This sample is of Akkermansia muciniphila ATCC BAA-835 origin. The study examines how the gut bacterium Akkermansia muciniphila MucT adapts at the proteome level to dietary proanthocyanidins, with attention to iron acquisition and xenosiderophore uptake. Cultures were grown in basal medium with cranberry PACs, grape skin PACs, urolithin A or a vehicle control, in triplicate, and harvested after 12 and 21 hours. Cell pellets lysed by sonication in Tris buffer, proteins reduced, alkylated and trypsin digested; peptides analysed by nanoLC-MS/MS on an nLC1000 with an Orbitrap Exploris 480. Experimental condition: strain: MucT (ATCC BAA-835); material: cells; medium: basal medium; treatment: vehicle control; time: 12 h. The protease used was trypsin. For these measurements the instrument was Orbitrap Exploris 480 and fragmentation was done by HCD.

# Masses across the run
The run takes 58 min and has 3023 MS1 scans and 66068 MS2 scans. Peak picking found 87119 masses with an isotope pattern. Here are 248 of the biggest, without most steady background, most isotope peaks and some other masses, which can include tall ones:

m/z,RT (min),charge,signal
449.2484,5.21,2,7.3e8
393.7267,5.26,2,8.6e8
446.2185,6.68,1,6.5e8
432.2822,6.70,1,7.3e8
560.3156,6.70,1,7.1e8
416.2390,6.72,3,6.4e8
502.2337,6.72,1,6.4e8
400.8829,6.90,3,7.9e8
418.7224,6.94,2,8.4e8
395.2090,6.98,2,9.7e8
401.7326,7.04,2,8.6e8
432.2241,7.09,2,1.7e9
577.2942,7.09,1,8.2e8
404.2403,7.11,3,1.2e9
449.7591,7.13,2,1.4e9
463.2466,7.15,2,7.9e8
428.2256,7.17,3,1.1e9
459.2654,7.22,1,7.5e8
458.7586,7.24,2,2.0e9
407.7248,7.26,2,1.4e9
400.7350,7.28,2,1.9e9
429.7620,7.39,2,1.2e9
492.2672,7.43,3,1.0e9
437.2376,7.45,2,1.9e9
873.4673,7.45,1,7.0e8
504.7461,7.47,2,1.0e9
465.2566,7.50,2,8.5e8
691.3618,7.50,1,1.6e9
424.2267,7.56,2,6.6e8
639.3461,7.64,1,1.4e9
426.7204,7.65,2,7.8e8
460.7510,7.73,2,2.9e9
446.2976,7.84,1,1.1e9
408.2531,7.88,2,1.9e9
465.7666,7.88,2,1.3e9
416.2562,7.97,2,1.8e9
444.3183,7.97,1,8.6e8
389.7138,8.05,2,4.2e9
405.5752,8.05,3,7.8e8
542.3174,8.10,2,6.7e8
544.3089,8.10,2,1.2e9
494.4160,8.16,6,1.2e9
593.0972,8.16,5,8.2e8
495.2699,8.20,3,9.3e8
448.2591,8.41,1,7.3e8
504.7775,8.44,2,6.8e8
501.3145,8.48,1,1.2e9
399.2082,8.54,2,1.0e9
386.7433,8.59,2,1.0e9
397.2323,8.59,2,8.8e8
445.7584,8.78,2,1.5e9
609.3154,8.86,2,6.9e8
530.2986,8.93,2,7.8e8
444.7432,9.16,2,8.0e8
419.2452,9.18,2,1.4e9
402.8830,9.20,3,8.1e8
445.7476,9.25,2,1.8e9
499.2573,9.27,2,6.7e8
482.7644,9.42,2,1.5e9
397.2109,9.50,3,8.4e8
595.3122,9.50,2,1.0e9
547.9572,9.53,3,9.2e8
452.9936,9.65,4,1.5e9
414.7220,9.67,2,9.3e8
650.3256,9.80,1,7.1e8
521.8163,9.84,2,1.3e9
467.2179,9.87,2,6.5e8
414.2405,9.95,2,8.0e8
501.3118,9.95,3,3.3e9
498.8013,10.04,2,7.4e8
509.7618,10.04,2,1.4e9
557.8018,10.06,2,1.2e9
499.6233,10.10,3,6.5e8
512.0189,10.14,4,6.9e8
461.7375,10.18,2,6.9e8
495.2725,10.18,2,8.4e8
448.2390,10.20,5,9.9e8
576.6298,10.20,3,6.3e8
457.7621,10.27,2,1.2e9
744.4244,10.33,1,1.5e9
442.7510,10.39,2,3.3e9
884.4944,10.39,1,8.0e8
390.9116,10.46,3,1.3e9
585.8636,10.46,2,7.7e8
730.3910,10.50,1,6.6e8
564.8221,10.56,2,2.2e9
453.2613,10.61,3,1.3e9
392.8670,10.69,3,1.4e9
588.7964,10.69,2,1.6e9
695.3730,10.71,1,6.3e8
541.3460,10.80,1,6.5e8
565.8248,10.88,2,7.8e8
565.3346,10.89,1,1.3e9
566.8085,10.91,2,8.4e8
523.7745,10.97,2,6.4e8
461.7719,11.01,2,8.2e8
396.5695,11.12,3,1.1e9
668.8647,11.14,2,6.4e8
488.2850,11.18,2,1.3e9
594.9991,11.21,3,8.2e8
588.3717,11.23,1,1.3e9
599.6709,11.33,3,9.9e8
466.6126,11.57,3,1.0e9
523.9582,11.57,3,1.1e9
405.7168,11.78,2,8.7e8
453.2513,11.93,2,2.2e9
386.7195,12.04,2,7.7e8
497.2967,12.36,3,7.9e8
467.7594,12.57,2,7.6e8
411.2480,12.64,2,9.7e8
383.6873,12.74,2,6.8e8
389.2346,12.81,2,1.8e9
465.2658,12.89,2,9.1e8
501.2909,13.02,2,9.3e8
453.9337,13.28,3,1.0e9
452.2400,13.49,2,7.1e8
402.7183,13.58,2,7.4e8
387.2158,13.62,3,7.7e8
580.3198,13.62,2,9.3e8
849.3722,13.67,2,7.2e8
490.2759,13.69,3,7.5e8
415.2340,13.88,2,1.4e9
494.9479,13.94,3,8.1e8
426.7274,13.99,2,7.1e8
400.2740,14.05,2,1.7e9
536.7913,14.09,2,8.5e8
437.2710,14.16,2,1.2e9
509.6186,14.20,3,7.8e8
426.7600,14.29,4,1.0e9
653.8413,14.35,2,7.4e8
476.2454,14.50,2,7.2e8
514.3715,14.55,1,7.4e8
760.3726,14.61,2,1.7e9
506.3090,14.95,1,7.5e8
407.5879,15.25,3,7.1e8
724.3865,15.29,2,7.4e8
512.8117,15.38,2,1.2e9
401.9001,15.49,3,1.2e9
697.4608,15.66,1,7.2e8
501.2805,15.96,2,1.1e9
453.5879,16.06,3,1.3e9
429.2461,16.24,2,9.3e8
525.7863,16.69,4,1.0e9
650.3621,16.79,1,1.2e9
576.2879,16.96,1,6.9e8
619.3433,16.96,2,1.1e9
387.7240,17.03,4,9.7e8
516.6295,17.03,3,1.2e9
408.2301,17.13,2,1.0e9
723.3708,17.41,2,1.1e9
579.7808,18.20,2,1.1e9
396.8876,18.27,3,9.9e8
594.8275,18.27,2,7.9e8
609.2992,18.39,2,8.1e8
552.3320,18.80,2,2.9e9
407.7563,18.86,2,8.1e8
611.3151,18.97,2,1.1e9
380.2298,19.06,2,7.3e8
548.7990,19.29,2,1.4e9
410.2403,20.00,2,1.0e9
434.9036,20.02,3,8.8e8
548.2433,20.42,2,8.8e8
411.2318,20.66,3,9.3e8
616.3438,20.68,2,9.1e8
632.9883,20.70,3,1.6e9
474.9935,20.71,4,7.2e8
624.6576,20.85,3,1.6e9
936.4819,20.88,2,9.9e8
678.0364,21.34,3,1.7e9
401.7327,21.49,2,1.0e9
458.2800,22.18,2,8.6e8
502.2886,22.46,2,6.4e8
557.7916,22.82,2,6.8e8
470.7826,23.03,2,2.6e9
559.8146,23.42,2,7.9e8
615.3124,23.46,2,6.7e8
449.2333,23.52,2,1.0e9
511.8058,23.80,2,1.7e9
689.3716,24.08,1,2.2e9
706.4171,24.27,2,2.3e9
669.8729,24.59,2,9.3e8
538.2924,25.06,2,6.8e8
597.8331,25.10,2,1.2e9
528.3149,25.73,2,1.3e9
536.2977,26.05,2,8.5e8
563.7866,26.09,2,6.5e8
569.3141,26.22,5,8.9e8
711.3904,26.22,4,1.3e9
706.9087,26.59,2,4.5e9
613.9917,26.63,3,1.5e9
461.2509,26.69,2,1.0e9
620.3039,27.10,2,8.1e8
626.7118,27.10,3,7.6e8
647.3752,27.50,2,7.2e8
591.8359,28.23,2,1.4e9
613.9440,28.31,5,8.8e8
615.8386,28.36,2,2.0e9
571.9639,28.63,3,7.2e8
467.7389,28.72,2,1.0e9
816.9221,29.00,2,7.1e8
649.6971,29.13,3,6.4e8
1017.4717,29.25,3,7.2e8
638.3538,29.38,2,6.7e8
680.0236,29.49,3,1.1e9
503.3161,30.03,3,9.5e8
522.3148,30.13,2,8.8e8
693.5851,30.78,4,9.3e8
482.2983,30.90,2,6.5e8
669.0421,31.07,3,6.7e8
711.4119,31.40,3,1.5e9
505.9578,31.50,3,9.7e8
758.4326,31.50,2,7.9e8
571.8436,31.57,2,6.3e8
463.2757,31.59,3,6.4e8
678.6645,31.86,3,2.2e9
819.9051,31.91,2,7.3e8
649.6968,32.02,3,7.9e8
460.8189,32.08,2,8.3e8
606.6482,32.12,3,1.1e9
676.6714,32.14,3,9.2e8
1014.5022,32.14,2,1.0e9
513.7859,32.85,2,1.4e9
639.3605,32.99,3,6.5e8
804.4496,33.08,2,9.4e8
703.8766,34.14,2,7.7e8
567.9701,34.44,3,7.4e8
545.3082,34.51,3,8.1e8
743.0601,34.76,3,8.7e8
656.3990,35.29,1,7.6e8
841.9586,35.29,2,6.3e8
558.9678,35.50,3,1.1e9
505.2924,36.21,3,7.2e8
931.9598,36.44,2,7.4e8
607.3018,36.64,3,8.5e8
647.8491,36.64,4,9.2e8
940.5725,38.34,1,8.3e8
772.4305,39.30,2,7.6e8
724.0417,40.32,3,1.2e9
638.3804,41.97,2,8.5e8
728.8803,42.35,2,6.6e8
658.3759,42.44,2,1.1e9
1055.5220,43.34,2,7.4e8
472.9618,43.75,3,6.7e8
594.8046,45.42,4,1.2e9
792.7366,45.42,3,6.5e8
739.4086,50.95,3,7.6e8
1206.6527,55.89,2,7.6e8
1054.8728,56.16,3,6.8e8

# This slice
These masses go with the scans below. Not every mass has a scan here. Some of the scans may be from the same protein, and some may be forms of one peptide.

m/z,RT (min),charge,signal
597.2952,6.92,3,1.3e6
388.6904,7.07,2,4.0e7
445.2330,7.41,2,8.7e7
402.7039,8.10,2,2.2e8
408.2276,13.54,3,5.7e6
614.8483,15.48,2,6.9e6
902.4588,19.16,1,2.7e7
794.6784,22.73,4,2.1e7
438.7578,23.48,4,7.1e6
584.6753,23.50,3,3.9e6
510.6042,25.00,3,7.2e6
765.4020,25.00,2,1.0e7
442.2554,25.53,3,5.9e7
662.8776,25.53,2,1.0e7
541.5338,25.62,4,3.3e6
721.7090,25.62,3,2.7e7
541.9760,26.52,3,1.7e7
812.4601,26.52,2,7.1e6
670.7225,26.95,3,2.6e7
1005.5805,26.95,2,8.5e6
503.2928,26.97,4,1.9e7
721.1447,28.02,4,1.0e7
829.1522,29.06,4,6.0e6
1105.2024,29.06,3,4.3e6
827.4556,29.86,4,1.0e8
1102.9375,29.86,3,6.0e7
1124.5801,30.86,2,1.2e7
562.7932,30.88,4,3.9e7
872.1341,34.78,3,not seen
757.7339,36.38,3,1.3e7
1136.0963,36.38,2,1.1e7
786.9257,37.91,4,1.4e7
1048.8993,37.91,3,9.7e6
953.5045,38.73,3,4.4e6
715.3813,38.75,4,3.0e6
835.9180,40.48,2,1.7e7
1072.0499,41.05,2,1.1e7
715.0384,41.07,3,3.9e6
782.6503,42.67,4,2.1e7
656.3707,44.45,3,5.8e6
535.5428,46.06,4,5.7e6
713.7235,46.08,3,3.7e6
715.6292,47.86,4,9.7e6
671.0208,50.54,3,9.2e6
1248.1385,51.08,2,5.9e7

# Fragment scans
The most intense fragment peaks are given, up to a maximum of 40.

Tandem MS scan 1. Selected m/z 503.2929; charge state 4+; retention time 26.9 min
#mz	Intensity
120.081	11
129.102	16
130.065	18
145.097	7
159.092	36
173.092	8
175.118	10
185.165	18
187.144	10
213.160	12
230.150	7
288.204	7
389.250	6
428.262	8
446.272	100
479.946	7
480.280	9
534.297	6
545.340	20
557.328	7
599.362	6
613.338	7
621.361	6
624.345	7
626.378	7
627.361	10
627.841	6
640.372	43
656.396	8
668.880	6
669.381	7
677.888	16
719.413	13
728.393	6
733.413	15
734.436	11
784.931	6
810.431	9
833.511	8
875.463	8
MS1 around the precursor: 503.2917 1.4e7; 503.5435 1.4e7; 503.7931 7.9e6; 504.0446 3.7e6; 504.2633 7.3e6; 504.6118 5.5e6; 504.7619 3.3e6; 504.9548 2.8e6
Assignment: LVTKDVPIRQEWVGTLR
ID confidence: 0.99
Interpreted peaks:
ion	m/z
W immonium	159.092
y(1)	175.118
a(2)	185.165
b(2)	213.160
int(TK)	230.150
y(2)	288.204
y(3)	389.250
y(4)-18	428.262
y(4)	446.272
y(5)	545.340
b(5)	557.328
int(PIRQE)	624.345
b(11)^2	640.372
b(6)	656.396
y(11)-18^2	668.880
y(11)-18^2 M+1	669.381
y(11)^2	677.888
b(12)^2	733.413
y(13)^2	784.931
int(PIRQEW)	810.431

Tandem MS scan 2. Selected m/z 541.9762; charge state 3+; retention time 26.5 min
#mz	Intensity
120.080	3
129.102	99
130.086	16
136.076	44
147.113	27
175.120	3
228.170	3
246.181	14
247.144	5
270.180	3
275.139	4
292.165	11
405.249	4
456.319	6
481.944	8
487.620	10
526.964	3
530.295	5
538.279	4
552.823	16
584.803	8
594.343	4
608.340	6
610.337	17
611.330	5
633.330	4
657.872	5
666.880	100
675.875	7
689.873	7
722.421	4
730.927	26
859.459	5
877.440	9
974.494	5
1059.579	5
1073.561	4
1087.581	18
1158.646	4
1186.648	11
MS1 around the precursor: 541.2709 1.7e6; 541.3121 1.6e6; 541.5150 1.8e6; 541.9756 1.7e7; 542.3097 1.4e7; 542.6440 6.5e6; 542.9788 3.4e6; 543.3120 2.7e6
Assignment: YKLDVERYTPLVK
ID confidence: 0.99
Interpreted peaks:
ion	m/z
y(1)-18	129.102
y(1)-17	130.086
Y immonium	136.076
y(1)	147.113
y(2)-18	228.170
y(2)	246.181
y(5)-18^2	270.180
b(2)-17	275.139
b(2)	292.165
b(3)	405.249
y(4)	456.319
y(12)^3	487.620
y(9)^2	552.823
b(9)^2	584.803
y(10)^2	610.337
b(10)^2	633.330
y(11)-18^2	657.872
y(11)^2	666.880
b(11)^2	689.873
y(12)^2	730.927

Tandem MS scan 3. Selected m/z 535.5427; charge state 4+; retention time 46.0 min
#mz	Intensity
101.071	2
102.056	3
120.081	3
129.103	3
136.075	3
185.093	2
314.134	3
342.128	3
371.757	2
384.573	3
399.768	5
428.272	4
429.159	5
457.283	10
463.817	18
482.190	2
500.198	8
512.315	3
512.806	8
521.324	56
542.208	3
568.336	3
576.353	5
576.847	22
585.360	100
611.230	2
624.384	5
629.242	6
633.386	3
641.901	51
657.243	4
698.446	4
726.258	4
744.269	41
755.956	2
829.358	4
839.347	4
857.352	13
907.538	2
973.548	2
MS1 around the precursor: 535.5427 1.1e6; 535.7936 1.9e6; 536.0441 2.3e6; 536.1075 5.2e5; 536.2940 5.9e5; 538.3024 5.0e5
Assignment: SPEDAEDILQDALVRLARK
ID confidence: 0.98
Interpreted peaks:
ion	m/z
Q immonium	101.071
E immonium	102.056
y(1)-18	129.103
b(2)	185.093
b(3)	314.134
int(PED)	342.128
y(6)^2	371.757
y(11)^3	428.272
b(4)	429.159
y(8)^2	463.817
b(5)-18	482.190
b(5)	500.198
int(PEDAE)	542.208
y(10)-18^2	576.353
y(10)-17^2	576.847
y(10)^2	585.360
b(6)-18	611.230
b(6)	629.242
y(11)-17^2	633.386
y(11)^2	641.901
y(12)^2	698.446
b(7)-18	726.258
b(7)	744.269
y(13)^2	755.956
a(8)	829.358
b(8)-18	839.347
b(8)	857.352

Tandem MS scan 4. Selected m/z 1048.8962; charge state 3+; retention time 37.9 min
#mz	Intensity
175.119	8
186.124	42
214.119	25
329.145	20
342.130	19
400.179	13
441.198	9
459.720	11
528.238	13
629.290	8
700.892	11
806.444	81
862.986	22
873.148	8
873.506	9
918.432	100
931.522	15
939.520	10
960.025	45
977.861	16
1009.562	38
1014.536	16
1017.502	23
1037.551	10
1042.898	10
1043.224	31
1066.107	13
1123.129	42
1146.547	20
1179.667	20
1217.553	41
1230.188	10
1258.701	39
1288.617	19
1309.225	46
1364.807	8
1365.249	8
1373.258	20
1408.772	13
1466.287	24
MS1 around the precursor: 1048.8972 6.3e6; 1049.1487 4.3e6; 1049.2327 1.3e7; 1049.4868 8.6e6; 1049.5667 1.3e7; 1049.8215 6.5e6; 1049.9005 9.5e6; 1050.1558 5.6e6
Assignment: NVDAQTGTINIVGHIPNPNLTLRPGMFVR
ID confidence: 0.99
Interpreted peaks:
ion	m/z
y(1)	175.119
a(2)	186.124
b(2)	214.119
b(3)	329.145
b(4)	400.179
b(5)	528.238
b(6)	629.290
y(12)^2	700.892
y(14)^2	806.444
y(15)^2	862.986
y(16)^2	931.522
y(26)^3	939.520
y(17)^2	960.025
y(27)^3	977.861
y(18)^2	1009.562
precursor-18^3	1042.898
precursor-17^3	1043.224
y(19)^2	1066.107
y(20)^2	1123.129
y(21)^2	1179.667
y(22)^2	1230.188
y(23)^2	1258.701
y(24)^2	1309.225
y(25)^2	1373.258
y(26)^2	1408.772
y(27)^2	1466.287
Another precursor seems to contribute: MKNYYDDSSLPEDVSLAAEVPEEYGAPR [z=3] - y(8) 918.432, y(9) 1017.502, y(10) 1146.547, y(12) 1288.617

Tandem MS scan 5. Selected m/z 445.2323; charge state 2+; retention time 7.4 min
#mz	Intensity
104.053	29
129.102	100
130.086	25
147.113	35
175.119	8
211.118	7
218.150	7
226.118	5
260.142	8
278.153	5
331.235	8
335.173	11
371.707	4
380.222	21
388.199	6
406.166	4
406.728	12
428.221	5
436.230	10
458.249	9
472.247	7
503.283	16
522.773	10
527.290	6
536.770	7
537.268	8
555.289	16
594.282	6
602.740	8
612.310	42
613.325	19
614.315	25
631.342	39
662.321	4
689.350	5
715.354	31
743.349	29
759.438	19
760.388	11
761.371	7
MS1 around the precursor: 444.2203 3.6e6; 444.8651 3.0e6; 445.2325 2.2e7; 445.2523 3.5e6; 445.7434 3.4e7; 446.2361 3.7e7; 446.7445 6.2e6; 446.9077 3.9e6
Assignment: ARTPEGMK
ID confidence: 0.99
Interpreted peaks:
ion	m/z
M immonium	104.053
y(1)-18	129.102
y(1)-17	130.086
y(1)	147.113
b(2)-17	211.118
y(2)-18	260.142
y(2)	278.153
y(3)	335.173
precursor-18^2	436.230
a(5)	527.290
b(5)	555.289
b(6)	612.310
y(6)	662.321
a(7)	715.354
b(7)	743.349

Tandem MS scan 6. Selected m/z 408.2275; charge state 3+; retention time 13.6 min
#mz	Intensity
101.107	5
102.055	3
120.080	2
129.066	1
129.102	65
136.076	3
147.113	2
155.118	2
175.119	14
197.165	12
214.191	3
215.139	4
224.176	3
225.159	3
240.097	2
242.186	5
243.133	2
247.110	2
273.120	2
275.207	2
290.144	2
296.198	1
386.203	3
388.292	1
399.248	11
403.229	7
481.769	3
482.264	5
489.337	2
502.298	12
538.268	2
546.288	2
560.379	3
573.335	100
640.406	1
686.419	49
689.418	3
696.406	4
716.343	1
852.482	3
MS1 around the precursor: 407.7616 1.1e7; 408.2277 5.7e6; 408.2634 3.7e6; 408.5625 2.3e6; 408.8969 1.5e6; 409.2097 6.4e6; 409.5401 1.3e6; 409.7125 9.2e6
Assignment: LEQYEATLKK
ID confidence: 0.90
Interpreted peaks:
ion	m/z
K immonium	101.107
E immonium	102.055
y(1)-18	129.102
Y immonium	136.076
y(1)	147.113
a(2)	215.139
b(2)	243.133
y(2)	275.207
y(3)	388.292
y(8)-18^2	481.769
y(8)-17^2	482.264
y(4)	489.337
y(9)-18^2	546.288
y(5)	560.379
y(6)	689.418
y(7)	852.482
Another precursor seems to contribute: KIAVLDR [z=2] - y(1) 175.119, b(2) 242.186, y(2) 290.144, y(3) 403.229, y(4) 502.298, y(5) 573.335, b(6) 640.406, y(6) 686.419

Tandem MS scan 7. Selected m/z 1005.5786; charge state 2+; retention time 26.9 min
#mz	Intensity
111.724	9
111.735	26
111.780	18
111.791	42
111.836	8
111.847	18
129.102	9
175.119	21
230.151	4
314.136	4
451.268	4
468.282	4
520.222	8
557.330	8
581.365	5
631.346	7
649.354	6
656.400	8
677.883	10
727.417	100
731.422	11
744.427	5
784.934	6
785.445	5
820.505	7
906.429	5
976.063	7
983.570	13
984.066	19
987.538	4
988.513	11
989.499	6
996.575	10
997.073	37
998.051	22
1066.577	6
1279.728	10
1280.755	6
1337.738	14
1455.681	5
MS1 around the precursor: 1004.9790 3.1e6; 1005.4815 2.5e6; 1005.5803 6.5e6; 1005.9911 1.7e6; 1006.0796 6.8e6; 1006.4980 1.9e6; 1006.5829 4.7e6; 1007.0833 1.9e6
The same neutral mass as scan 1, in a different charge state and at about the same time. Shared peaks include scan 1's b(5), b(6), y(1), y(11)^2 and y(13)^2.
Assignment: LVTKDVPIRQEWVGTLR
ID confidence: 0.90
Interpreted peaks:
ion	m/z
y(1)	175.119
int(TK)	230.151
b(5)	557.330
b(6)	656.400
y(11)^2	677.883
y(12)^2	727.417
y(6)	731.422
y(13)^2	784.934
y(8)	988.513
precursor-18^2	996.575
precursor-17^2	997.073
b(11)	1279.728
y(11)-17	1337.738

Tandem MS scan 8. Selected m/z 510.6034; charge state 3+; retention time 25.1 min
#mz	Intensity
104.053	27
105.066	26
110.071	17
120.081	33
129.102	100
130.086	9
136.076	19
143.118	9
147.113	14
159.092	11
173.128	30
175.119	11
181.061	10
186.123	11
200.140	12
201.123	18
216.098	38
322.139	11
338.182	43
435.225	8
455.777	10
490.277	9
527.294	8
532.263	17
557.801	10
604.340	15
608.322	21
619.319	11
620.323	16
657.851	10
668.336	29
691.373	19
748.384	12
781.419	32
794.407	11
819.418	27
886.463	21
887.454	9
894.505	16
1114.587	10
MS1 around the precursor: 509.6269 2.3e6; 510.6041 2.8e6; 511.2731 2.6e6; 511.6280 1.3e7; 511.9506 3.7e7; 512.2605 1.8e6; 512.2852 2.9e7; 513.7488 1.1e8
Assignment: SQVTGYLLSKDYR
ID confidence: 0.99
Interpreted peaks:
ion	m/z
Y immonium	136.076
y(1)	175.119
b(2)	216.098
int(TGY)	322.139
y(2)	338.182
int(TGYL)	435.225
y(9)^2	557.801
y(10)^2	608.322
y(11)^2	657.851
y(5)	668.336
y(6)	781.419
y(7)	894.505
y(9)	1114.587

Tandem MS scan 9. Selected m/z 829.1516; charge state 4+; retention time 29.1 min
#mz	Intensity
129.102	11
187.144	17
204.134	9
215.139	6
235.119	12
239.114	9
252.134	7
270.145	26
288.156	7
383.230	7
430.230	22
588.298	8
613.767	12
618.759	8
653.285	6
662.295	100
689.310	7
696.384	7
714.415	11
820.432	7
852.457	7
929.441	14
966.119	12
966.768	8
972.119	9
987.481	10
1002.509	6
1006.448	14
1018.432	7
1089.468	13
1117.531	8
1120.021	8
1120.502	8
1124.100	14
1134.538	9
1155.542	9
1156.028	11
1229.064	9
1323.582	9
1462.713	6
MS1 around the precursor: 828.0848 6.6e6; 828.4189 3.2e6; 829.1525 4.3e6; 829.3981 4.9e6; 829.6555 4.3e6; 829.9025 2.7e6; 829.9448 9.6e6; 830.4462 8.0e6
Assignment: VSTIQTNLFANISQEKTDPHAEDADSAPEGK
ID confidence: 0.90
Interpreted peaks:
ion	m/z
y(1)-18	129.102
int(TI-28)	187.144
y(2)	204.134
int(TI)	215.139
int(PH)	235.119
b(3)-18	270.145
b(3)	288.156
b(4)-18	383.230
y(4)	430.230
y(6)	588.298
y(12)^2	613.767
y(13)-18^2	653.285
y(13)^2	662.295
y(19)^2	1006.448
y(10)	1018.432
y(11)	1089.468
y(23)^2	1229.064
y(13)	1323.582

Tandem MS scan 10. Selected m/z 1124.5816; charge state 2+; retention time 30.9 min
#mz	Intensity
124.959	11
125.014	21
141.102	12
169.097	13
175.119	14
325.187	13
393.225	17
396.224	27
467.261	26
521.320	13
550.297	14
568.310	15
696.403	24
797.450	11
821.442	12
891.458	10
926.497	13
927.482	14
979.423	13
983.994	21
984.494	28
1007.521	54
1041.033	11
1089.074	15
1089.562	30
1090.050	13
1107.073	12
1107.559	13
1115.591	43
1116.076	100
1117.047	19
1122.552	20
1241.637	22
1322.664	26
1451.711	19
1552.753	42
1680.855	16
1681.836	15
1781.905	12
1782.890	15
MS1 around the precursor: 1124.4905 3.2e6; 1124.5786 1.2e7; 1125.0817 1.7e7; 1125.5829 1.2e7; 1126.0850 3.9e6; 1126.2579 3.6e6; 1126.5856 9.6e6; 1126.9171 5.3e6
Assignment: TYLPQNPKAVEWIQQNYR
ID confidence: 0.60
Interpreted peaks:
ion	m/z
y(1)	175.119
y(6)	821.442
y(15)-17^2	927.482
y(16)-17^2	983.994
y(16)-17^2 M+1	984.494
y(7)	1007.521
precursor-18^2	1115.591
precursor-17^2	1116.076
b(11)	1241.637

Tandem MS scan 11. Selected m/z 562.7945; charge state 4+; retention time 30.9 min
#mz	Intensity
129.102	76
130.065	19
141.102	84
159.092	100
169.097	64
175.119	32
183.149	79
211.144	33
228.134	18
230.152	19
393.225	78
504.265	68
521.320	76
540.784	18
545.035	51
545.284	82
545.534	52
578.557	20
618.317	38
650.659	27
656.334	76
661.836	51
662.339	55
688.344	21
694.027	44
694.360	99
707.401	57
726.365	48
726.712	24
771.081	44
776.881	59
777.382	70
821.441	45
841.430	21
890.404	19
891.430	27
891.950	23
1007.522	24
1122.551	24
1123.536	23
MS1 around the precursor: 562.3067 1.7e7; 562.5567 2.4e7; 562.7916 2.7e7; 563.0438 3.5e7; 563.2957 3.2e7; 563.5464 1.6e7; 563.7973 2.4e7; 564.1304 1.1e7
Assignment: TYLPQNPKAVEWIQQNYR
ID confidence: 0.60
Interpreted peaks:
ion	m/z
W immonium	159.092
y(1)	175.119
y(7)^2	504.265
y(9)^2	618.317
y(6)	821.441
y(7)	1007.522

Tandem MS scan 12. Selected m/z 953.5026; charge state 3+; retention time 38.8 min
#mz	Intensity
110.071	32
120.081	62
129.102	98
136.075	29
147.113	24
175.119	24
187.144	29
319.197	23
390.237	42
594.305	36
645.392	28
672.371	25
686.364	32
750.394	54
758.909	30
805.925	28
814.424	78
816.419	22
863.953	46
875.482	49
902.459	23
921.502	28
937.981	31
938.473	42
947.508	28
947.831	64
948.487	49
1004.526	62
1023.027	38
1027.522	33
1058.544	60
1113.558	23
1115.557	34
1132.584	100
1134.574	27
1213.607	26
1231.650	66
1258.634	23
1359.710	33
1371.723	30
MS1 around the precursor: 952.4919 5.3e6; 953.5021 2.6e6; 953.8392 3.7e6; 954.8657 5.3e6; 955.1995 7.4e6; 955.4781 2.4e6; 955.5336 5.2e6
Assignment: TGSVSRKQLDDALQQVQETEAAIATAK
ID confidence: 0.90
Interpreted peaks:
ion	m/z
y(1)-18	129.102
y(1)	147.113
y(3)	319.197
y(4)	390.237
b(11)^2	594.305
y(7)	645.392
b(13)^2	686.364
b(14)^2	750.394
b(15)^2	814.424
b(16)^2	863.953
y(9)	875.482
precursor-17^3	947.831
y(10)	1004.526
y(11)-17	1115.557
y(11)	1132.584
y(12)	1231.650
b(12)	1258.634
y(13)	1359.710
b(13)	1371.723

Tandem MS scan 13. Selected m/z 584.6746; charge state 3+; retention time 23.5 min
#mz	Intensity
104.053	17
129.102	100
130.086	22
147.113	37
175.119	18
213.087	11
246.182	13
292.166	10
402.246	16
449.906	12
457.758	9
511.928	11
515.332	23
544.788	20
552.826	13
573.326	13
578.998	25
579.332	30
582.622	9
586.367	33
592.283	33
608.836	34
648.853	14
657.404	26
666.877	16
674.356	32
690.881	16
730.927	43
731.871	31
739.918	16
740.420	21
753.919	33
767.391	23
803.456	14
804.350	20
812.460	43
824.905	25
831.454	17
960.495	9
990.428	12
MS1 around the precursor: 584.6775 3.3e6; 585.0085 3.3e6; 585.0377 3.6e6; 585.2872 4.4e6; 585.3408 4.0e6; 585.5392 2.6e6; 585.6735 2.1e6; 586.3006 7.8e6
Relative to scan 2, this peptide measures about 128.10 Da heavier. The peaks in common include scan 2's y(1), y(2), y(9)^2, y(11)^2 and y(12)^2. Shifted by that mass, divided by the ion's charge: that scan's b(9)^2 to 648.853 (b(10)^2 here), b(11)^2 to 753.919 (b(12)^2 here).
Assignment: KYKLDVERYTPLVK
ID confidence: 0.99
Interpreted peaks:
ion	m/z
y(1)-18	129.102
y(1)-17	130.086
y(1)	147.113
y(2)	246.182
b(2)	292.166
b(3)-18	402.246
b(4)-18	515.332
y(9)^2	552.826
precursor-17^3	578.998
precursor-17^3 M+1	579.332
b(10)^2	648.853
y(11)^2	666.877
y(12)^2	730.927
b(12)^2	753.919
b(13)^2	803.456
y(13)^2	812.460

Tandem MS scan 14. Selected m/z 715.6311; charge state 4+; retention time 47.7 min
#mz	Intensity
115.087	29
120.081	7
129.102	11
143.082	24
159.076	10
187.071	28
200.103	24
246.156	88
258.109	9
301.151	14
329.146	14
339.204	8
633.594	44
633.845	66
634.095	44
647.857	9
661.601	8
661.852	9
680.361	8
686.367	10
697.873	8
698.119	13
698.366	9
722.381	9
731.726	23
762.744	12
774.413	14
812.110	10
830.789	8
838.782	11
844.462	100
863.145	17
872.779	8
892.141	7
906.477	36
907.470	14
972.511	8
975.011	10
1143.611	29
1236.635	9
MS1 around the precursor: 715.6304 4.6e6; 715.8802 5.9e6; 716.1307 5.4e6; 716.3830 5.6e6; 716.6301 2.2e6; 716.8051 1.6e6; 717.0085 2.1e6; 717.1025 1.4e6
Assignment: AAGEPLQHLLGVTEFFRRDFLTDAR
ID confidence: 0.90
Interpreted peaks:
ion	m/z
a(2)	115.087
F immonium	120.081
b(2)	143.082
int(GE-28)	159.076
int(GE)	187.071
b(3)	200.103
y(2)	246.156
int(AGE)	258.109
a(4)	301.151
b(4)	329.146
int(PLQ)	339.204
y(24)^4	697.873
y(24)^4 M+1	698.119
y(24)^4 M+2	698.366
y(6)	722.381
y(18)^3	731.726
y(19)^3	774.413
y(20)^3	812.110
y(21)^3	844.462
y(23)^3	906.477

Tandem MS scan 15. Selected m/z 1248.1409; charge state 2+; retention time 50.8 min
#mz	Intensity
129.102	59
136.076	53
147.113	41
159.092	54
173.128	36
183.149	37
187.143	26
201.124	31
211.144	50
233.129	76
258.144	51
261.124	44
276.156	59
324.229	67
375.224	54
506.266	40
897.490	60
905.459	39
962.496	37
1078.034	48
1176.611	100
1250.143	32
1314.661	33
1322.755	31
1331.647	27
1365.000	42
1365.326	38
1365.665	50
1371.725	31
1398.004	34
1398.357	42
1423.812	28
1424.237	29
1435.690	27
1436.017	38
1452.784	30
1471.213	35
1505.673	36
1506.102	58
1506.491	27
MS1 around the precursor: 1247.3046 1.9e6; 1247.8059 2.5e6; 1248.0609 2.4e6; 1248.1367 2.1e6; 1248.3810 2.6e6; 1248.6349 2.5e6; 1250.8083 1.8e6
Assignment: none found

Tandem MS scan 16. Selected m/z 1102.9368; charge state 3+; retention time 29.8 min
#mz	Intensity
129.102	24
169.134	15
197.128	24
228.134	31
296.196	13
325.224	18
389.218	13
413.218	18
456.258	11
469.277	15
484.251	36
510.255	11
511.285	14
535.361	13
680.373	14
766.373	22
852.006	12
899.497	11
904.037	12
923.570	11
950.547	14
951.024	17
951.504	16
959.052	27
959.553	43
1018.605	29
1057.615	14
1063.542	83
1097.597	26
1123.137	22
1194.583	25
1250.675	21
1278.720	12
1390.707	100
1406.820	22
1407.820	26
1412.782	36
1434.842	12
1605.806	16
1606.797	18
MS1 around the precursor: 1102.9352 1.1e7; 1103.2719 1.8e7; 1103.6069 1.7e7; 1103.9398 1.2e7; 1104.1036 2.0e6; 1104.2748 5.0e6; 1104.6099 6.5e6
Assignment: VQGQAPVKPLPYKPVVSQPVMPSIGAQSFEK
ID confidence: 0.90
Interpreted peaks:
ion	m/z
y(1)-18	129.102
int(PV-28)	169.134
int(PV)	197.128
b(2)	228.134
int(PVV)	296.196
int(PVK)	325.224
int(PYK)	389.218
b(4)	413.218
a(5)	456.258
b(5)	484.251
y(4)	510.255
int(PVVSQ)	511.285
int(PVKPL)	535.361
b(7)	680.373
y(7)	766.373
b(18)-17^2	950.547
b(18)^2	959.052
b(18)^2 M+1	959.553
b(10)	1018.605
y(10)	1063.542
y(11)	1194.583
b(12)	1278.720
y(13)	1390.707
b(13)	1406.820
b(13) M+1	1407.820
y(15)	1605.806
y(15) M+1	1606.797

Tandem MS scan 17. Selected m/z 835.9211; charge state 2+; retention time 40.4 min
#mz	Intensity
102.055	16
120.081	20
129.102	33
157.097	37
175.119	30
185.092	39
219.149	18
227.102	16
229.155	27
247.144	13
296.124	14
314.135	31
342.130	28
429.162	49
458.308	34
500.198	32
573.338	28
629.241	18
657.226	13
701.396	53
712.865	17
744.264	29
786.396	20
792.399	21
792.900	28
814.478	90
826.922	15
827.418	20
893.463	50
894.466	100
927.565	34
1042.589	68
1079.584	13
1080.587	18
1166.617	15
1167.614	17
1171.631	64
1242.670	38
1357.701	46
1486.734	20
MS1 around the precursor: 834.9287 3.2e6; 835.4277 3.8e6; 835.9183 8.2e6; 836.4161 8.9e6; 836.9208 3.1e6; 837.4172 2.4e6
Compared with scan 3, the neutral mass is about 468.31 Da lighter. Recurring here: that scan's b(2), b(3), b(4), b(5), b(6) and b(7).
Assignment: SPEDAEDILQDALVR
ID confidence: 0.99
Interpreted peaks:
ion	m/z
E immonium	102.055
a(2)	157.097
y(1)	175.119
b(2)	185.092
int(PE)	227.102
b(3)-18	296.124
b(3)	314.135
int(PED)	342.130
b(4)	429.162
y(4)	458.308
b(5)	500.198
y(5)	573.338
b(6)	629.241
y(6)	701.396
b(7)	744.264
y(14)^2	792.399
y(14)^2 M+1	792.900
y(7)	814.478
y(8)	927.565
y(9)	1042.589
y(10)	1171.631
y(11)	1242.670
y(12)	1357.701
y(13)	1486.734

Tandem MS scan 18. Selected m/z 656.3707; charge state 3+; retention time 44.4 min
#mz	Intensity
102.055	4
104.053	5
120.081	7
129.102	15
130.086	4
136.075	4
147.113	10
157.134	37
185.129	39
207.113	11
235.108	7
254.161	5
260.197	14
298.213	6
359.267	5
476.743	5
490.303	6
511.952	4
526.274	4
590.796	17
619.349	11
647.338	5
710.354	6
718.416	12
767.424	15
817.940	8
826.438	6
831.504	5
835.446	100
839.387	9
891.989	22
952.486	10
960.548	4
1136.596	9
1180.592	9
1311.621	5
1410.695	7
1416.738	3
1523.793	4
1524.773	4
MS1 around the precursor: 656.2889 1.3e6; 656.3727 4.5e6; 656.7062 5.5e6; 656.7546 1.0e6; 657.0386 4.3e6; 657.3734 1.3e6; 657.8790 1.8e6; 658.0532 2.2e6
Assignment: ALIPRPETEELVEMVLK
ID confidence: 0.99
Interpreted peaks:
ion	m/z
E immonium	102.055
M immonium	104.053
y(1)-18	129.102
y(1)-17	130.086
y(1)	147.113
a(2)	157.134
b(2)	185.129
int(PR)	254.161
y(2)	260.197
b(3)	298.213
y(3)	359.267
y(4)	490.303
y(5)	619.349
y(6)	718.416
y(14)-18^2	826.438
y(7)	831.504
y(14)^2	835.446
y(15)^2	891.989
y(8)	960.548
b(10)	1136.596
y(12)	1416.738

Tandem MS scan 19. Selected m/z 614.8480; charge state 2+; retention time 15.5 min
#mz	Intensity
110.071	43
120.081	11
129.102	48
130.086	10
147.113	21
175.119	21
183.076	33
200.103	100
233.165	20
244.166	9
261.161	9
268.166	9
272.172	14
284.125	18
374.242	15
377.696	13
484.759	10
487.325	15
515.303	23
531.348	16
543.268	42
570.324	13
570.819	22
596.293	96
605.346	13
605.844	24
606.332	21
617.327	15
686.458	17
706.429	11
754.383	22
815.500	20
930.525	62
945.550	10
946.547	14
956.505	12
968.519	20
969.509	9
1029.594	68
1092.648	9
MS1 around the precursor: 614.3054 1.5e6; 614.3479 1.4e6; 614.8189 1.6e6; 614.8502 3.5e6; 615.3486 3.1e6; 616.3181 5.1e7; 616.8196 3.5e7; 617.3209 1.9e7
Assignment: AQVDEAKINLK
ID confidence: 0.99
Interpreted peaks:
ion	m/z
y(1)-18	129.102
y(1)-17	130.086
y(1)	147.113
b(2)-17	183.076
b(2)	200.103
y(3)	374.242
y(4)	487.325
y(9)^2	515.303
y(10)-18^2	570.324
y(10)-17^2	570.819
precursor-18^2	605.844
precursor-17^2	606.332
y(6)	686.458
y(7)	815.500
y(8)	930.525
b(9)	969.509
y(9)	1029.594

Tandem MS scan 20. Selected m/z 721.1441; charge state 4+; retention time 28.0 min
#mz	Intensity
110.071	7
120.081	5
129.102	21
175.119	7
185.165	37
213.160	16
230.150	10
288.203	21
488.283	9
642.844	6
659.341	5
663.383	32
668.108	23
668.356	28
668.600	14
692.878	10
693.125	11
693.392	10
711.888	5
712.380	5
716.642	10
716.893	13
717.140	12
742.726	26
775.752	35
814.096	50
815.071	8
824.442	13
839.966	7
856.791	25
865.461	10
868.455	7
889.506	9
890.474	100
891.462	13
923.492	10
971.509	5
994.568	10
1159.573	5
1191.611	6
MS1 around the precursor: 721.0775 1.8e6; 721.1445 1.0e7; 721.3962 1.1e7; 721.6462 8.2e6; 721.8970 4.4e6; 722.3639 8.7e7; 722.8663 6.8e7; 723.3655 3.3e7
Compared with scan 1, this peptide measures about 871.40 Da heavier. Recurring here: scan 1's b(2), y(1) and y(2).
Assignment: LVTKDVPIRQEWVGTLRGTEDAEIR
ID confidence: 0.90
Interpreted peaks:
ion	m/z
y(1)	175.119
a(2)	185.165
b(2)	213.160
int(TK)	230.150
y(2)	288.203
y(4)	488.283
y(22)^4	642.844
y(12)^2	659.341
y(23)^4	668.108
y(23)^4 M+1	668.356
y(23)^4 M+2	668.600
y(24)^4	692.878
y(24)^4 M+1	693.125
precursor-18^4	716.642
precursor-17^4	716.893
precursor-17^4 M+1	717.140
y(19)^3	742.726
y(20)^3	775.752
y(21)^3	814.096
y(22)^3	856.791
b(23)^3	865.461
y(23)^3	890.474
y(24)^3	923.492

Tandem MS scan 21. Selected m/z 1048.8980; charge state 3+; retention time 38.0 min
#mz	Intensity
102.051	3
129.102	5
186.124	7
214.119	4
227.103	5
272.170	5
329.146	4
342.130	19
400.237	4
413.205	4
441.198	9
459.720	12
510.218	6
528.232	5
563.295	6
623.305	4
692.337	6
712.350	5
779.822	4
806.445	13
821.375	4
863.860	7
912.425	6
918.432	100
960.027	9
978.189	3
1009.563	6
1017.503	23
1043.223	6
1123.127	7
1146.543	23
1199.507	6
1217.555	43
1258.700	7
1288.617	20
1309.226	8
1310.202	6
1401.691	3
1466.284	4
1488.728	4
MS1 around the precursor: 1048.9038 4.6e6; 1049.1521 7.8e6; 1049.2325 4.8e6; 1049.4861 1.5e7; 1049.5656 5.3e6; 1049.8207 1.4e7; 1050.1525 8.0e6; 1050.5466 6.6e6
Same precursor as scan 4 and at about the same time. Recurring here: that scan's b(3), y(14)^2, y(17)^2, y(18)^2, y(20)^2, y(23)^2, y(24)^2 and y(27)^2.
Assignment: NVDAQTGTINIVGHIPNPNLTLRPGMFVR
ID confidence: 0.90
Interpreted peaks:
ion	m/z
a(2)	186.124
b(2)	214.119
b(3)	329.146
y(14)^2	806.445
y(17)^2	960.027
y(18)^2	1009.563
precursor-17^3	1043.223
y(20)^2	1123.127
y(23)^2	1258.700
y(24)^2	1309.226
y(27)^2	1466.284
Another precursor seems to contribute: MKNYYDDSSLPEDVSLAAEVPEEYGAPR [z=3] - y(2) 272.170, y(5) 563.295, y(6) 692.337, y(7) 821.375, y(8) 918.432, y(9) 1017.503, y(10) 1146.543, y(12) 1288.617, y(14) 1488.728

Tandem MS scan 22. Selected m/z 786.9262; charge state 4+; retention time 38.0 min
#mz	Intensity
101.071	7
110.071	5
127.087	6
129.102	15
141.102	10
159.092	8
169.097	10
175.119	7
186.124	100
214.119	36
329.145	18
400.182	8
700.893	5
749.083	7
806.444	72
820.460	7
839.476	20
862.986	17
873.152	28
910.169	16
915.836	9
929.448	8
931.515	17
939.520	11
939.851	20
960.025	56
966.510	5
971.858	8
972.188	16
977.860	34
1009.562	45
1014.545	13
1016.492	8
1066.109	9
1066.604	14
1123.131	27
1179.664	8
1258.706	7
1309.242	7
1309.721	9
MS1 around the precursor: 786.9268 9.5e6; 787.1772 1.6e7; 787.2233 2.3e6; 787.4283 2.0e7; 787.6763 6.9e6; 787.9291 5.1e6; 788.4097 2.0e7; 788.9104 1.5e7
The same neutral mass as scan 21, at another charge and at about the same time. The peaks in common include that scan's b(2), b(3), y(14)^2, y(17)^2, y(18)^2, y(20)^2, y(23)^2 and y(24)^2.
Assignment: NVDAQTGTINIVGHIPNPNLTLRPGMFVR
ID confidence: 0.99
Interpreted peaks:
ion	m/z
Q immonium	101.071
H immonium	110.071
y(1)	175.119
a(2)	186.124
b(2)	214.119
b(3)	329.145
b(4)	400.182
y(12)^2	700.893
y(20)^3	749.083
y(14)^2	806.444
y(22)^3	820.460
y(23)^3	839.476
y(15)^2	862.986
y(24)^3	873.152
y(25)^3	915.836
y(16)^2	931.515
y(26)^3	939.520
y(26)^3 M+1	939.851
y(17)^2	960.025
y(27)^3	977.860
y(18)^2	1009.562
y(19)^2	1066.109
y(19)^2 M+1	1066.604
y(20)^2	1123.131
y(21)^2	1179.664
y(23)^2	1258.706
y(24)^2	1309.242

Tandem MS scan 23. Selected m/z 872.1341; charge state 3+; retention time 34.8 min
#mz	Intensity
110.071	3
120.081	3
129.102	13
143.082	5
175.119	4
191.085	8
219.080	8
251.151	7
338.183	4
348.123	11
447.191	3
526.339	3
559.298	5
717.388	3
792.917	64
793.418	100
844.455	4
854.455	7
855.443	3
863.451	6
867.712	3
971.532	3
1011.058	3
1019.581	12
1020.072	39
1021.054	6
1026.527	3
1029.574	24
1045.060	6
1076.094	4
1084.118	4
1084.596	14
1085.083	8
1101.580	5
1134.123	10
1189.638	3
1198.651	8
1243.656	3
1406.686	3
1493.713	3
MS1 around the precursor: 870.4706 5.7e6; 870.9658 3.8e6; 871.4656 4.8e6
Assignment: KGQVLFQIDPRPFQ[Deamidated]ATLDQAQGR
ID confidence: 0.30
Interpreted peaks:
ion	m/z
F immonium	120.081
y(1)	175.119
b(5)	526.339
y(5)	559.298
y(14)^2	793.418
b(9)	1029.574
y(19)^2	1101.580
y(22)^2	1243.656

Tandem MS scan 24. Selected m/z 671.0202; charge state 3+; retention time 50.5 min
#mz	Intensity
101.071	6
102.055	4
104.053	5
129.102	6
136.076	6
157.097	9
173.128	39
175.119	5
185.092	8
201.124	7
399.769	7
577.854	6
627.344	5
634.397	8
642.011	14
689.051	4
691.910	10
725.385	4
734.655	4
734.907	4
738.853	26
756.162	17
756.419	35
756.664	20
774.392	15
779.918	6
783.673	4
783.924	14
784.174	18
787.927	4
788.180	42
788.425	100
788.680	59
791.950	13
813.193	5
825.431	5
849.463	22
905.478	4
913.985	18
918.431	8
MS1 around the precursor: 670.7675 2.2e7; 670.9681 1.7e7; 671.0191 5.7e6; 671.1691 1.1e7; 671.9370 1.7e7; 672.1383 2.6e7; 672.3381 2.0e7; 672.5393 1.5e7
Relative to scan 3, this peptide measures about 128.10 Da lighter. The peaks in common include scan 3's b(2). Shifted by that mass, divided by the ion's charge: scan 3's y(8)^2 to 399.769 (y(7)^2 here), y(11)^2 to 577.854 (y(10)^2 here), y(12)^2 to 634.397 (y(11)^2 here), y(13)^2 to 691.910 (y(12)^2 here).
Assignment: SPEDAEDILQDALVRLAR
ID confidence: 0.99
Interpreted peaks:
ion	m/z
Q immonium	101.071
E immonium	102.055
a(2)	157.097
y(1)	175.119
b(2)	185.092
y(7)^2	399.769
y(10)^2	577.854
y(11)^2	634.397
y(17)^3	642.011
y(12)^2	691.910
y(14)^2	791.950
y(15)^2	849.463
y(16)-17^2	905.478
y(16)^2	913.985

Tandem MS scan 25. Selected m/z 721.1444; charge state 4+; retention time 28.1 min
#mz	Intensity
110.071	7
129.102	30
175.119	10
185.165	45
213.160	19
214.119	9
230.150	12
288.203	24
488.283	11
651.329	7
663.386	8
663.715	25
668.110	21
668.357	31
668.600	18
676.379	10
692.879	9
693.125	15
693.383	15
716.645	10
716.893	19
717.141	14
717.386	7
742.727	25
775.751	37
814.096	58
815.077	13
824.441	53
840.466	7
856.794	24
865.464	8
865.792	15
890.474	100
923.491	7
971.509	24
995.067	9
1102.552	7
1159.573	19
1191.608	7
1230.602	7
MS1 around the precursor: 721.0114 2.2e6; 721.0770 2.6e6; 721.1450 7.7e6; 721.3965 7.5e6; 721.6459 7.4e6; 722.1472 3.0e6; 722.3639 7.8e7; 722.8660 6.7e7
The same precursor as scan 20 and at about the same time. Shared peaks include that scan's y(4), y(19)^3, y(20)^3, y(21)^3, y(22)^3, y(23)^3, y(23)^4 and y(24)^3.
Assignment: LVTKDVPIRQEWVGTLRGTEDAEIR
ID confidence: 0.90
Interpreted peaks:
ion	m/z
y(1)	175.119
a(2)	185.165
b(2)	213.160
int(TK)	230.150
y(2)	288.203
y(4)	488.283
y(23)^4	668.110
y(23)^4 M+1	668.357
precursor-18^4	716.645
precursor-17^4	716.893
precursor-17^4 M+1	717.141
precursor-17^4 M+2	717.386
y(19)^3	742.727
y(20)^3	775.751
y(21)^3	814.096
y(22)^3	856.794
b(23)^3	865.464
b(23)^3 M+1	865.792
y(23)^3	890.474
y(24)^3	923.491

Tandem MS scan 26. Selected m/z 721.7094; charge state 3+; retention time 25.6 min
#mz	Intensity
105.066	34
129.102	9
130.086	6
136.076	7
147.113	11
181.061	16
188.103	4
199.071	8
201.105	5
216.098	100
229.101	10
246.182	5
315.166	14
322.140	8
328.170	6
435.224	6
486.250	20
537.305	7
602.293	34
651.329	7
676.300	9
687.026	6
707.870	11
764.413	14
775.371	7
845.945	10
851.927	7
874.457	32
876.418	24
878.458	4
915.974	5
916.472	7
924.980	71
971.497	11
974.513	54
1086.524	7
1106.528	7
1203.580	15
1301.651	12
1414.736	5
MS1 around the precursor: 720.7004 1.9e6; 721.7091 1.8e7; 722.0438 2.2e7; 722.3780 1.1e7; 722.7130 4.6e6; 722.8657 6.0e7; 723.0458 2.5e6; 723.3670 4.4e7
Against scan 8, this peptide measures about 633.32 Da heavier. Shared peaks include scan 8's b(2). Shifted by that mass, divided by the ion's charge: that scan's y(2) to 971.497 (y(8) here), y(5) to 1301.651 (y(11) here), y(6) to 1414.736 (y(12) here), y(9)^2 to 874.457 (y(15)^2 here), y(10)^2 to 924.980 (y(16)^2 here).
Assignment: SQVTGYLLSKDYRDGAYVK
ID confidence: 0.99
Interpreted peaks:
ion	m/z
y(1)-18	129.102
y(1)-17	130.086
Y immonium	136.076
y(1)	147.113
a(2)	188.103
b(2)-17	199.071
b(2)	216.098
y(2)	246.182
b(3)	315.166
int(TGY)	322.140
int(TGYL)	435.224
y(8)^2	486.250
y(5)	537.305
y(11)^2	651.329
y(12)^2	707.870
y(13)^2	764.413
y(14)^2	845.945
y(15)^2	874.457
y(16)-18^2	915.974
y(16)-17^2	916.472
y(16)^2	924.980
y(8)	971.497
y(17)^2	974.513
y(9)	1086.524
y(11)	1301.651
y(12)	1414.736

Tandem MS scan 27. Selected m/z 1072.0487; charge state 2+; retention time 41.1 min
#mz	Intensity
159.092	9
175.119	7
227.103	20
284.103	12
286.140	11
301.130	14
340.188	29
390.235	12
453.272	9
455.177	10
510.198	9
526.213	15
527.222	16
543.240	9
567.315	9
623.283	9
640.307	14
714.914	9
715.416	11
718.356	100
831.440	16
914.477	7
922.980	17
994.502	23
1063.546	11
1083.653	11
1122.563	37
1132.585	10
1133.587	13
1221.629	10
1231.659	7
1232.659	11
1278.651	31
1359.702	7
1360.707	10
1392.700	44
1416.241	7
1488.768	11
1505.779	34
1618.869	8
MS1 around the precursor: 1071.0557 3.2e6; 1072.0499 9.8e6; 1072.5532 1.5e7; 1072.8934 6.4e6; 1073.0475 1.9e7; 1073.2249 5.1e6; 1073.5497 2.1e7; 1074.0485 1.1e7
Against scan 12, the neutral mass is about 715.40 Da lighter. Shared peaks include that scan's y(4), y(11), y(12) and y(13). Shifted by that mass: that scan's b(12) to 543.240 (b(5) here).
Assignment: QLDDALQQVQETEAAIATAK
ID confidence: 0.90
Interpreted peaks:
ion	m/z
y(4)	390.235
b(4)-17	455.177
b(5)-17	526.213
b(5)	543.240
y(11)	1132.585
y(11) M+1	1133.587
y(12)	1231.659
y(13)	1359.702
y(13) M+1	1360.707

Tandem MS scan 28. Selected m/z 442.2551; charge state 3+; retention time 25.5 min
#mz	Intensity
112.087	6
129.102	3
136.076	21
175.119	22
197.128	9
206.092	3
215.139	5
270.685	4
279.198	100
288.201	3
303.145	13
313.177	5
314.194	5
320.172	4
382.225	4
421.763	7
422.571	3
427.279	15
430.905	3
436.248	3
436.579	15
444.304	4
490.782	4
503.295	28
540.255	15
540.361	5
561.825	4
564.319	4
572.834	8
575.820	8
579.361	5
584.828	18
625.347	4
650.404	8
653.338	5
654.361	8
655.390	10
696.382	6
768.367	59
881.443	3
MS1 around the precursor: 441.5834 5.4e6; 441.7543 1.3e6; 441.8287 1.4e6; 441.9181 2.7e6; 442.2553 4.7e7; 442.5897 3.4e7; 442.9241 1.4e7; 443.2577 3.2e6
Assignment: YRYGIDLLRR
ID confidence: 0.99
Interpreted peaks:
ion	m/z
R-17 immonium	112.087
Y immonium	136.076
y(1)	175.119
y(4)-17^2	270.685
y(4)^2	279.198
b(2)-17	303.145
y(2)-17	314.194
b(2)	320.172
y(7)^2	421.763
y(3)-17	427.279
precursor-18^3	436.248
precursor-17^3	436.579
y(3)	444.304
y(8)^2	503.295
b(4)	540.255
y(4)-17	540.361
y(9)-17^2	572.834
b(9)^2	575.820
a(5)	625.347
b(5)	653.338
y(5)-17	655.390
b(6)	768.367
b(7)	881.443

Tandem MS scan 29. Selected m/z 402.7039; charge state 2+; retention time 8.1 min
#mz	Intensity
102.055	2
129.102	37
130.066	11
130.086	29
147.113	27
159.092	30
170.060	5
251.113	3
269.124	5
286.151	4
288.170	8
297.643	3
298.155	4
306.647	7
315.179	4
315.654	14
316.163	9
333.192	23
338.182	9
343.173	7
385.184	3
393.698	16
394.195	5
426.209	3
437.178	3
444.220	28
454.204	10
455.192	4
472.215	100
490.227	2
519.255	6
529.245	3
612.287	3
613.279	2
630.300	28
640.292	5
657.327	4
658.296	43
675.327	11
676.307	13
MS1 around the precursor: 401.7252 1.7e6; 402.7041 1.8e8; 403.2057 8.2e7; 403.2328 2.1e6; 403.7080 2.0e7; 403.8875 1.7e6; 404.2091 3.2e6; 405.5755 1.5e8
Assignment: unidentified

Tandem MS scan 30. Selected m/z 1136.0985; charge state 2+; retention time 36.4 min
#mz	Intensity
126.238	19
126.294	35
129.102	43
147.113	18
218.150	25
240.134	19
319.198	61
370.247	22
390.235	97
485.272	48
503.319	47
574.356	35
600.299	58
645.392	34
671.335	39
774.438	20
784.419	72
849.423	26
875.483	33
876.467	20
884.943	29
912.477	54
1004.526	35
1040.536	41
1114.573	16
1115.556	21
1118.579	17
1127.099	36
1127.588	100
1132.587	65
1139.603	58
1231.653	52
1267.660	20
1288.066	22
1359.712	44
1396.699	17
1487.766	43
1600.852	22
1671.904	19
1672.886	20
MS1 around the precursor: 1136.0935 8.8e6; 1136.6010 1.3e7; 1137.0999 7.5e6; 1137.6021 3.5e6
Relative to scan 27, this peptide measures about 128.10 Da heavier. Shared peaks include scan 27's y(4), y(11), y(12) and y(13). Moved by the same mass: scan 27's b(5) to 671.335 (b(6) here).
Assignment: KQLDDALQQVQETEAAIATAK
ID confidence: 0.99
Interpreted peaks:
ion	m/z
y(1)-18	129.102
y(1)	147.113
y(2)	218.150
b(2)-17	240.134
y(3)	319.198
b(3)	370.247
y(4)	390.235
b(4)	485.272
y(5)	503.319
y(6)	574.356
b(5)	600.299
y(7)	645.392
b(6)	671.335
y(8)	774.438
b(7)	784.419
b(15)^2	849.423
y(9)	875.483
b(16)^2	884.943
b(8)	912.477
y(10)	1004.526
b(9)	1040.536
y(11)-18	1114.573
y(11)-17	1115.556
precursor-18^2	1127.099
precursor-17^2	1127.588
y(11)	1132.587
b(10)	1139.603
y(12)	1231.653
b(11)	1267.660
y(13)	1359.712
b(12)	1396.699
y(14)	1487.766
y(15)	1600.852
y(16)	1671.904

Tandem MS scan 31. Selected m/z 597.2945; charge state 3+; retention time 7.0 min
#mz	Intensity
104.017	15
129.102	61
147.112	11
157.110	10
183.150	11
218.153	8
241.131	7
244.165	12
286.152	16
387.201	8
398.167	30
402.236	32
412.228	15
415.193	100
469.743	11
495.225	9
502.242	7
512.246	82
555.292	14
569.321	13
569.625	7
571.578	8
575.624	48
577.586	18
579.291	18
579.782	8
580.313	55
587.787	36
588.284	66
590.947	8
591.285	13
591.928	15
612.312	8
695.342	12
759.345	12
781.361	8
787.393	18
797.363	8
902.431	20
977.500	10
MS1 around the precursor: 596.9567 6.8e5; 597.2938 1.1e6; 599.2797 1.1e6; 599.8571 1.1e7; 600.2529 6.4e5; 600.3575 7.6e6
Assignment: ARTPEGM[Oxidation]KDGEAQPSAK picked at isotope +1
ID confidence: 0.99
Interpreted peaks:
ion	m/z
y(1)-18	129.102
y(1)	147.112
y(2)	218.153
y(4)	402.236
b(5)	555.292
precursor-64^3	575.624
precursor-18^3	590.947
precursor-17^3	591.285
b(6)	612.312
b(7)	759.345
y(15)^2	781.361
y(8)	787.393
y(9)	902.431

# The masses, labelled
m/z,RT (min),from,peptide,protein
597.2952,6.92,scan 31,ARTPEGM[Oxidation]KDGEAQPSAK picked at isotope +1,"Efflux transporter, RND family, MFP subunit (B2UP80)"
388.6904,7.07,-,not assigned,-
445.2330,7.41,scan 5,ARTPEGMK,"Efflux transporter, RND family, MFP subunit (B2UP80)"
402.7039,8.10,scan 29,not assigned,-
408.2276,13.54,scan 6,LEQYEATLKK,"Efflux transporter, RND family, MFP subunit (B2UP80)"
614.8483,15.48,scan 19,AQVDEAKINLK,"Efflux transporter, RND family, MFP subunit (B2UP80)"
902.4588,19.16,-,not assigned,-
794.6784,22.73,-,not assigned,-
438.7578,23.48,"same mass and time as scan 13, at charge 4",KYKLDVERYTPLVK,"Efflux transporter, RND family, MFP subunit (B2UP80)"
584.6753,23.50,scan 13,KYKLDVERYTPLVK,"Efflux transporter, RND family, MFP subunit (B2UP80)"
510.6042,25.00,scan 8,SQVTGYLLSKDYR,"Efflux transporter, RND family, MFP subunit (B2UP80)"
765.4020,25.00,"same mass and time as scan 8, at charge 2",SQVTGYLLSKDYR,"Efflux transporter, RND family, MFP subunit (B2UP80)"
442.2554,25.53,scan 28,YRYGIDLLRR,"RNA polymerase, sigma-24 subunit, ECF subfamily (B2UN48)"
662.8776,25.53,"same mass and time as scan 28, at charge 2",YRYGIDLLRR,"RNA polymerase, sigma-24 subunit, ECF subfamily (B2UN48)"
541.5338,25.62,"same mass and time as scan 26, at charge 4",SQVTGYLLSKDYRDGAYVK,"Efflux transporter, RND family, MFP subunit (B2UP80)"
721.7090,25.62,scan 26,SQVTGYLLSKDYRDGAYVK,"Efflux transporter, RND family, MFP subunit (B2UP80)"
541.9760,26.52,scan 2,YKLDVERYTPLVK,"Efflux transporter, RND family, MFP subunit (B2UP80)"
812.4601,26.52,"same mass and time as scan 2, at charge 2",YKLDVERYTPLVK,"Efflux transporter, RND family, MFP subunit (B2UP80)"
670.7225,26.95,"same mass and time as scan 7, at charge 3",LVTKDVPIRQEWVGTLR,"Efflux transporter, RND family, MFP subunit (B2UP80)"
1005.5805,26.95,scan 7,LVTKDVPIRQEWVGTLR,"Efflux transporter, RND family, MFP subunit (B2UP80)"
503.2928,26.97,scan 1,LVTKDVPIRQEWVGTLR,"Efflux transporter, RND family, MFP subunit (B2UP80)"
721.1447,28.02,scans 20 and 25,LVTKDVPIRQEWVGTLRGTEDAEIR,"Efflux transporter, RND family, MFP subunit (B2UP80)"
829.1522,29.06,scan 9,VSTIQTNLFANISQEKTDPHAEDADSAPEGK,prmC
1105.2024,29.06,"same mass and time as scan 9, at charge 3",VSTIQTNLFANISQEKTDPHAEDADSAPEGK,prmC
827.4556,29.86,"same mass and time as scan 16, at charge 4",VQGQAPVKPLPYKPVVSQPVMPSIGAQSFEK,"Efflux transporter, RND family, MFP subunit (B2UP80)"
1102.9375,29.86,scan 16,VQGQAPVKPLPYKPVVSQPVMPSIGAQSFEK,"Efflux transporter, RND family, MFP subunit (B2UP80)"
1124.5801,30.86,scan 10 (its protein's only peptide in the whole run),TYLPQNPKAVEWIQQNYR (uncertain),"Sel1 repeat family protein (A0A6N2VAS3), if the peptide is right (rests on one peptide)"
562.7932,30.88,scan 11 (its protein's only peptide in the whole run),TYLPQNPKAVEWIQQNYR (uncertain),"Sel1 repeat family protein (A0A6N2VAS3), if the peptide is right (rests on one peptide)"
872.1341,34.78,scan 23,KGQVLFQIDPRPFQ[Deamidated]ATLDQAQGR (only a guess),"Efflux transporter, RND family, MFP subunit (B2UP80), if the peptide is right"
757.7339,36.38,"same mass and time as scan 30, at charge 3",KQLDDALQQVQETEAAIATAK,"Efflux transporter, RND family, MFP subunit (B2UP80)"
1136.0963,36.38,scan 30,KQLDDALQQVQETEAAIATAK,"Efflux transporter, RND family, MFP subunit (B2UP80)"
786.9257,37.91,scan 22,NVDAQTGTINIVGHIPNPNLTLRPGMFVR,"Efflux transporter, RND family, MFP subunit (B2UP80)"
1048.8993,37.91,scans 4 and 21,NVDAQTGTINIVGHIPNPNLTLRPGMFVR,"Efflux transporter, RND family, MFP subunit (B2UP80)"
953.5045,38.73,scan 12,TGSVSRKQLDDALQQVQETEAAIATAK,"Efflux transporter, RND family, MFP subunit (B2UP80)"
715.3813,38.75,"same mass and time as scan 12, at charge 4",TGSVSRKQLDDALQQVQETEAAIATAK,"Efflux transporter, RND family, MFP subunit (B2UP80)"
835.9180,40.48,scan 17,SPEDAEDILQDALVR,"RNA polymerase, sigma-24 subunit, ECF subfamily (B2UN48)"
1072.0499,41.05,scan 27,QLDDALQQVQETEAAIATAK,"Efflux transporter, RND family, MFP subunit (B2UP80)"
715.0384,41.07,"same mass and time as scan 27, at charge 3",QLDDALQQVQETEAAIATAK,"Efflux transporter, RND family, MFP subunit (B2UP80)"
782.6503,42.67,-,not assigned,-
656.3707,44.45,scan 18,ALIPRPETEELVEMVLK,prmC
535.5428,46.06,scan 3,SPEDAEDILQDALVRLARK,"RNA polymerase, sigma-24 subunit, ECF subfamily (B2UN48)"
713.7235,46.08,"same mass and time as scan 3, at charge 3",SPEDAEDILQDALVRLARK,"RNA polymerase, sigma-24 subunit, ECF subfamily (B2UN48)"
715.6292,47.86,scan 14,AAGEPLQHLLGVTEFFRRDFLTDAR,prmC
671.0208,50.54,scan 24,SPEDAEDILQDALVRLAR,"RNA polymerase, sigma-24 subunit, ECF subfamily (B2UN48)"
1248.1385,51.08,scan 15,not assigned,-

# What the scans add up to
- Scans 1, 2, 4, 5, 6, 7, 8, 12, 13, 16, 19, 20, 21, 22, 25, 26, 27, 30 and 31: 15 peptides of Efflux transporter, RND family, MFP subunit (Amuc_2041, B2UP80). These scans cover residues 47-90, 114-174, 263-291 and 372-419 of its 419 residues. Scan 23 may belong here too.
- Scans 3, 17, 24 and 28: 4 peptides of RNA polymerase, sigma-24 subunit, ECF subfamily (Amuc_1842, B2UN48). These scans cover residues 55-73 and 186-195 of its 204 residues.
- Scans 9, 14 and 18: 3 peptides of Release factor glutamine methyltransferase (prmC, B2ULA0). These scans cover residues 66-107 and 165-195 of its 301 residues.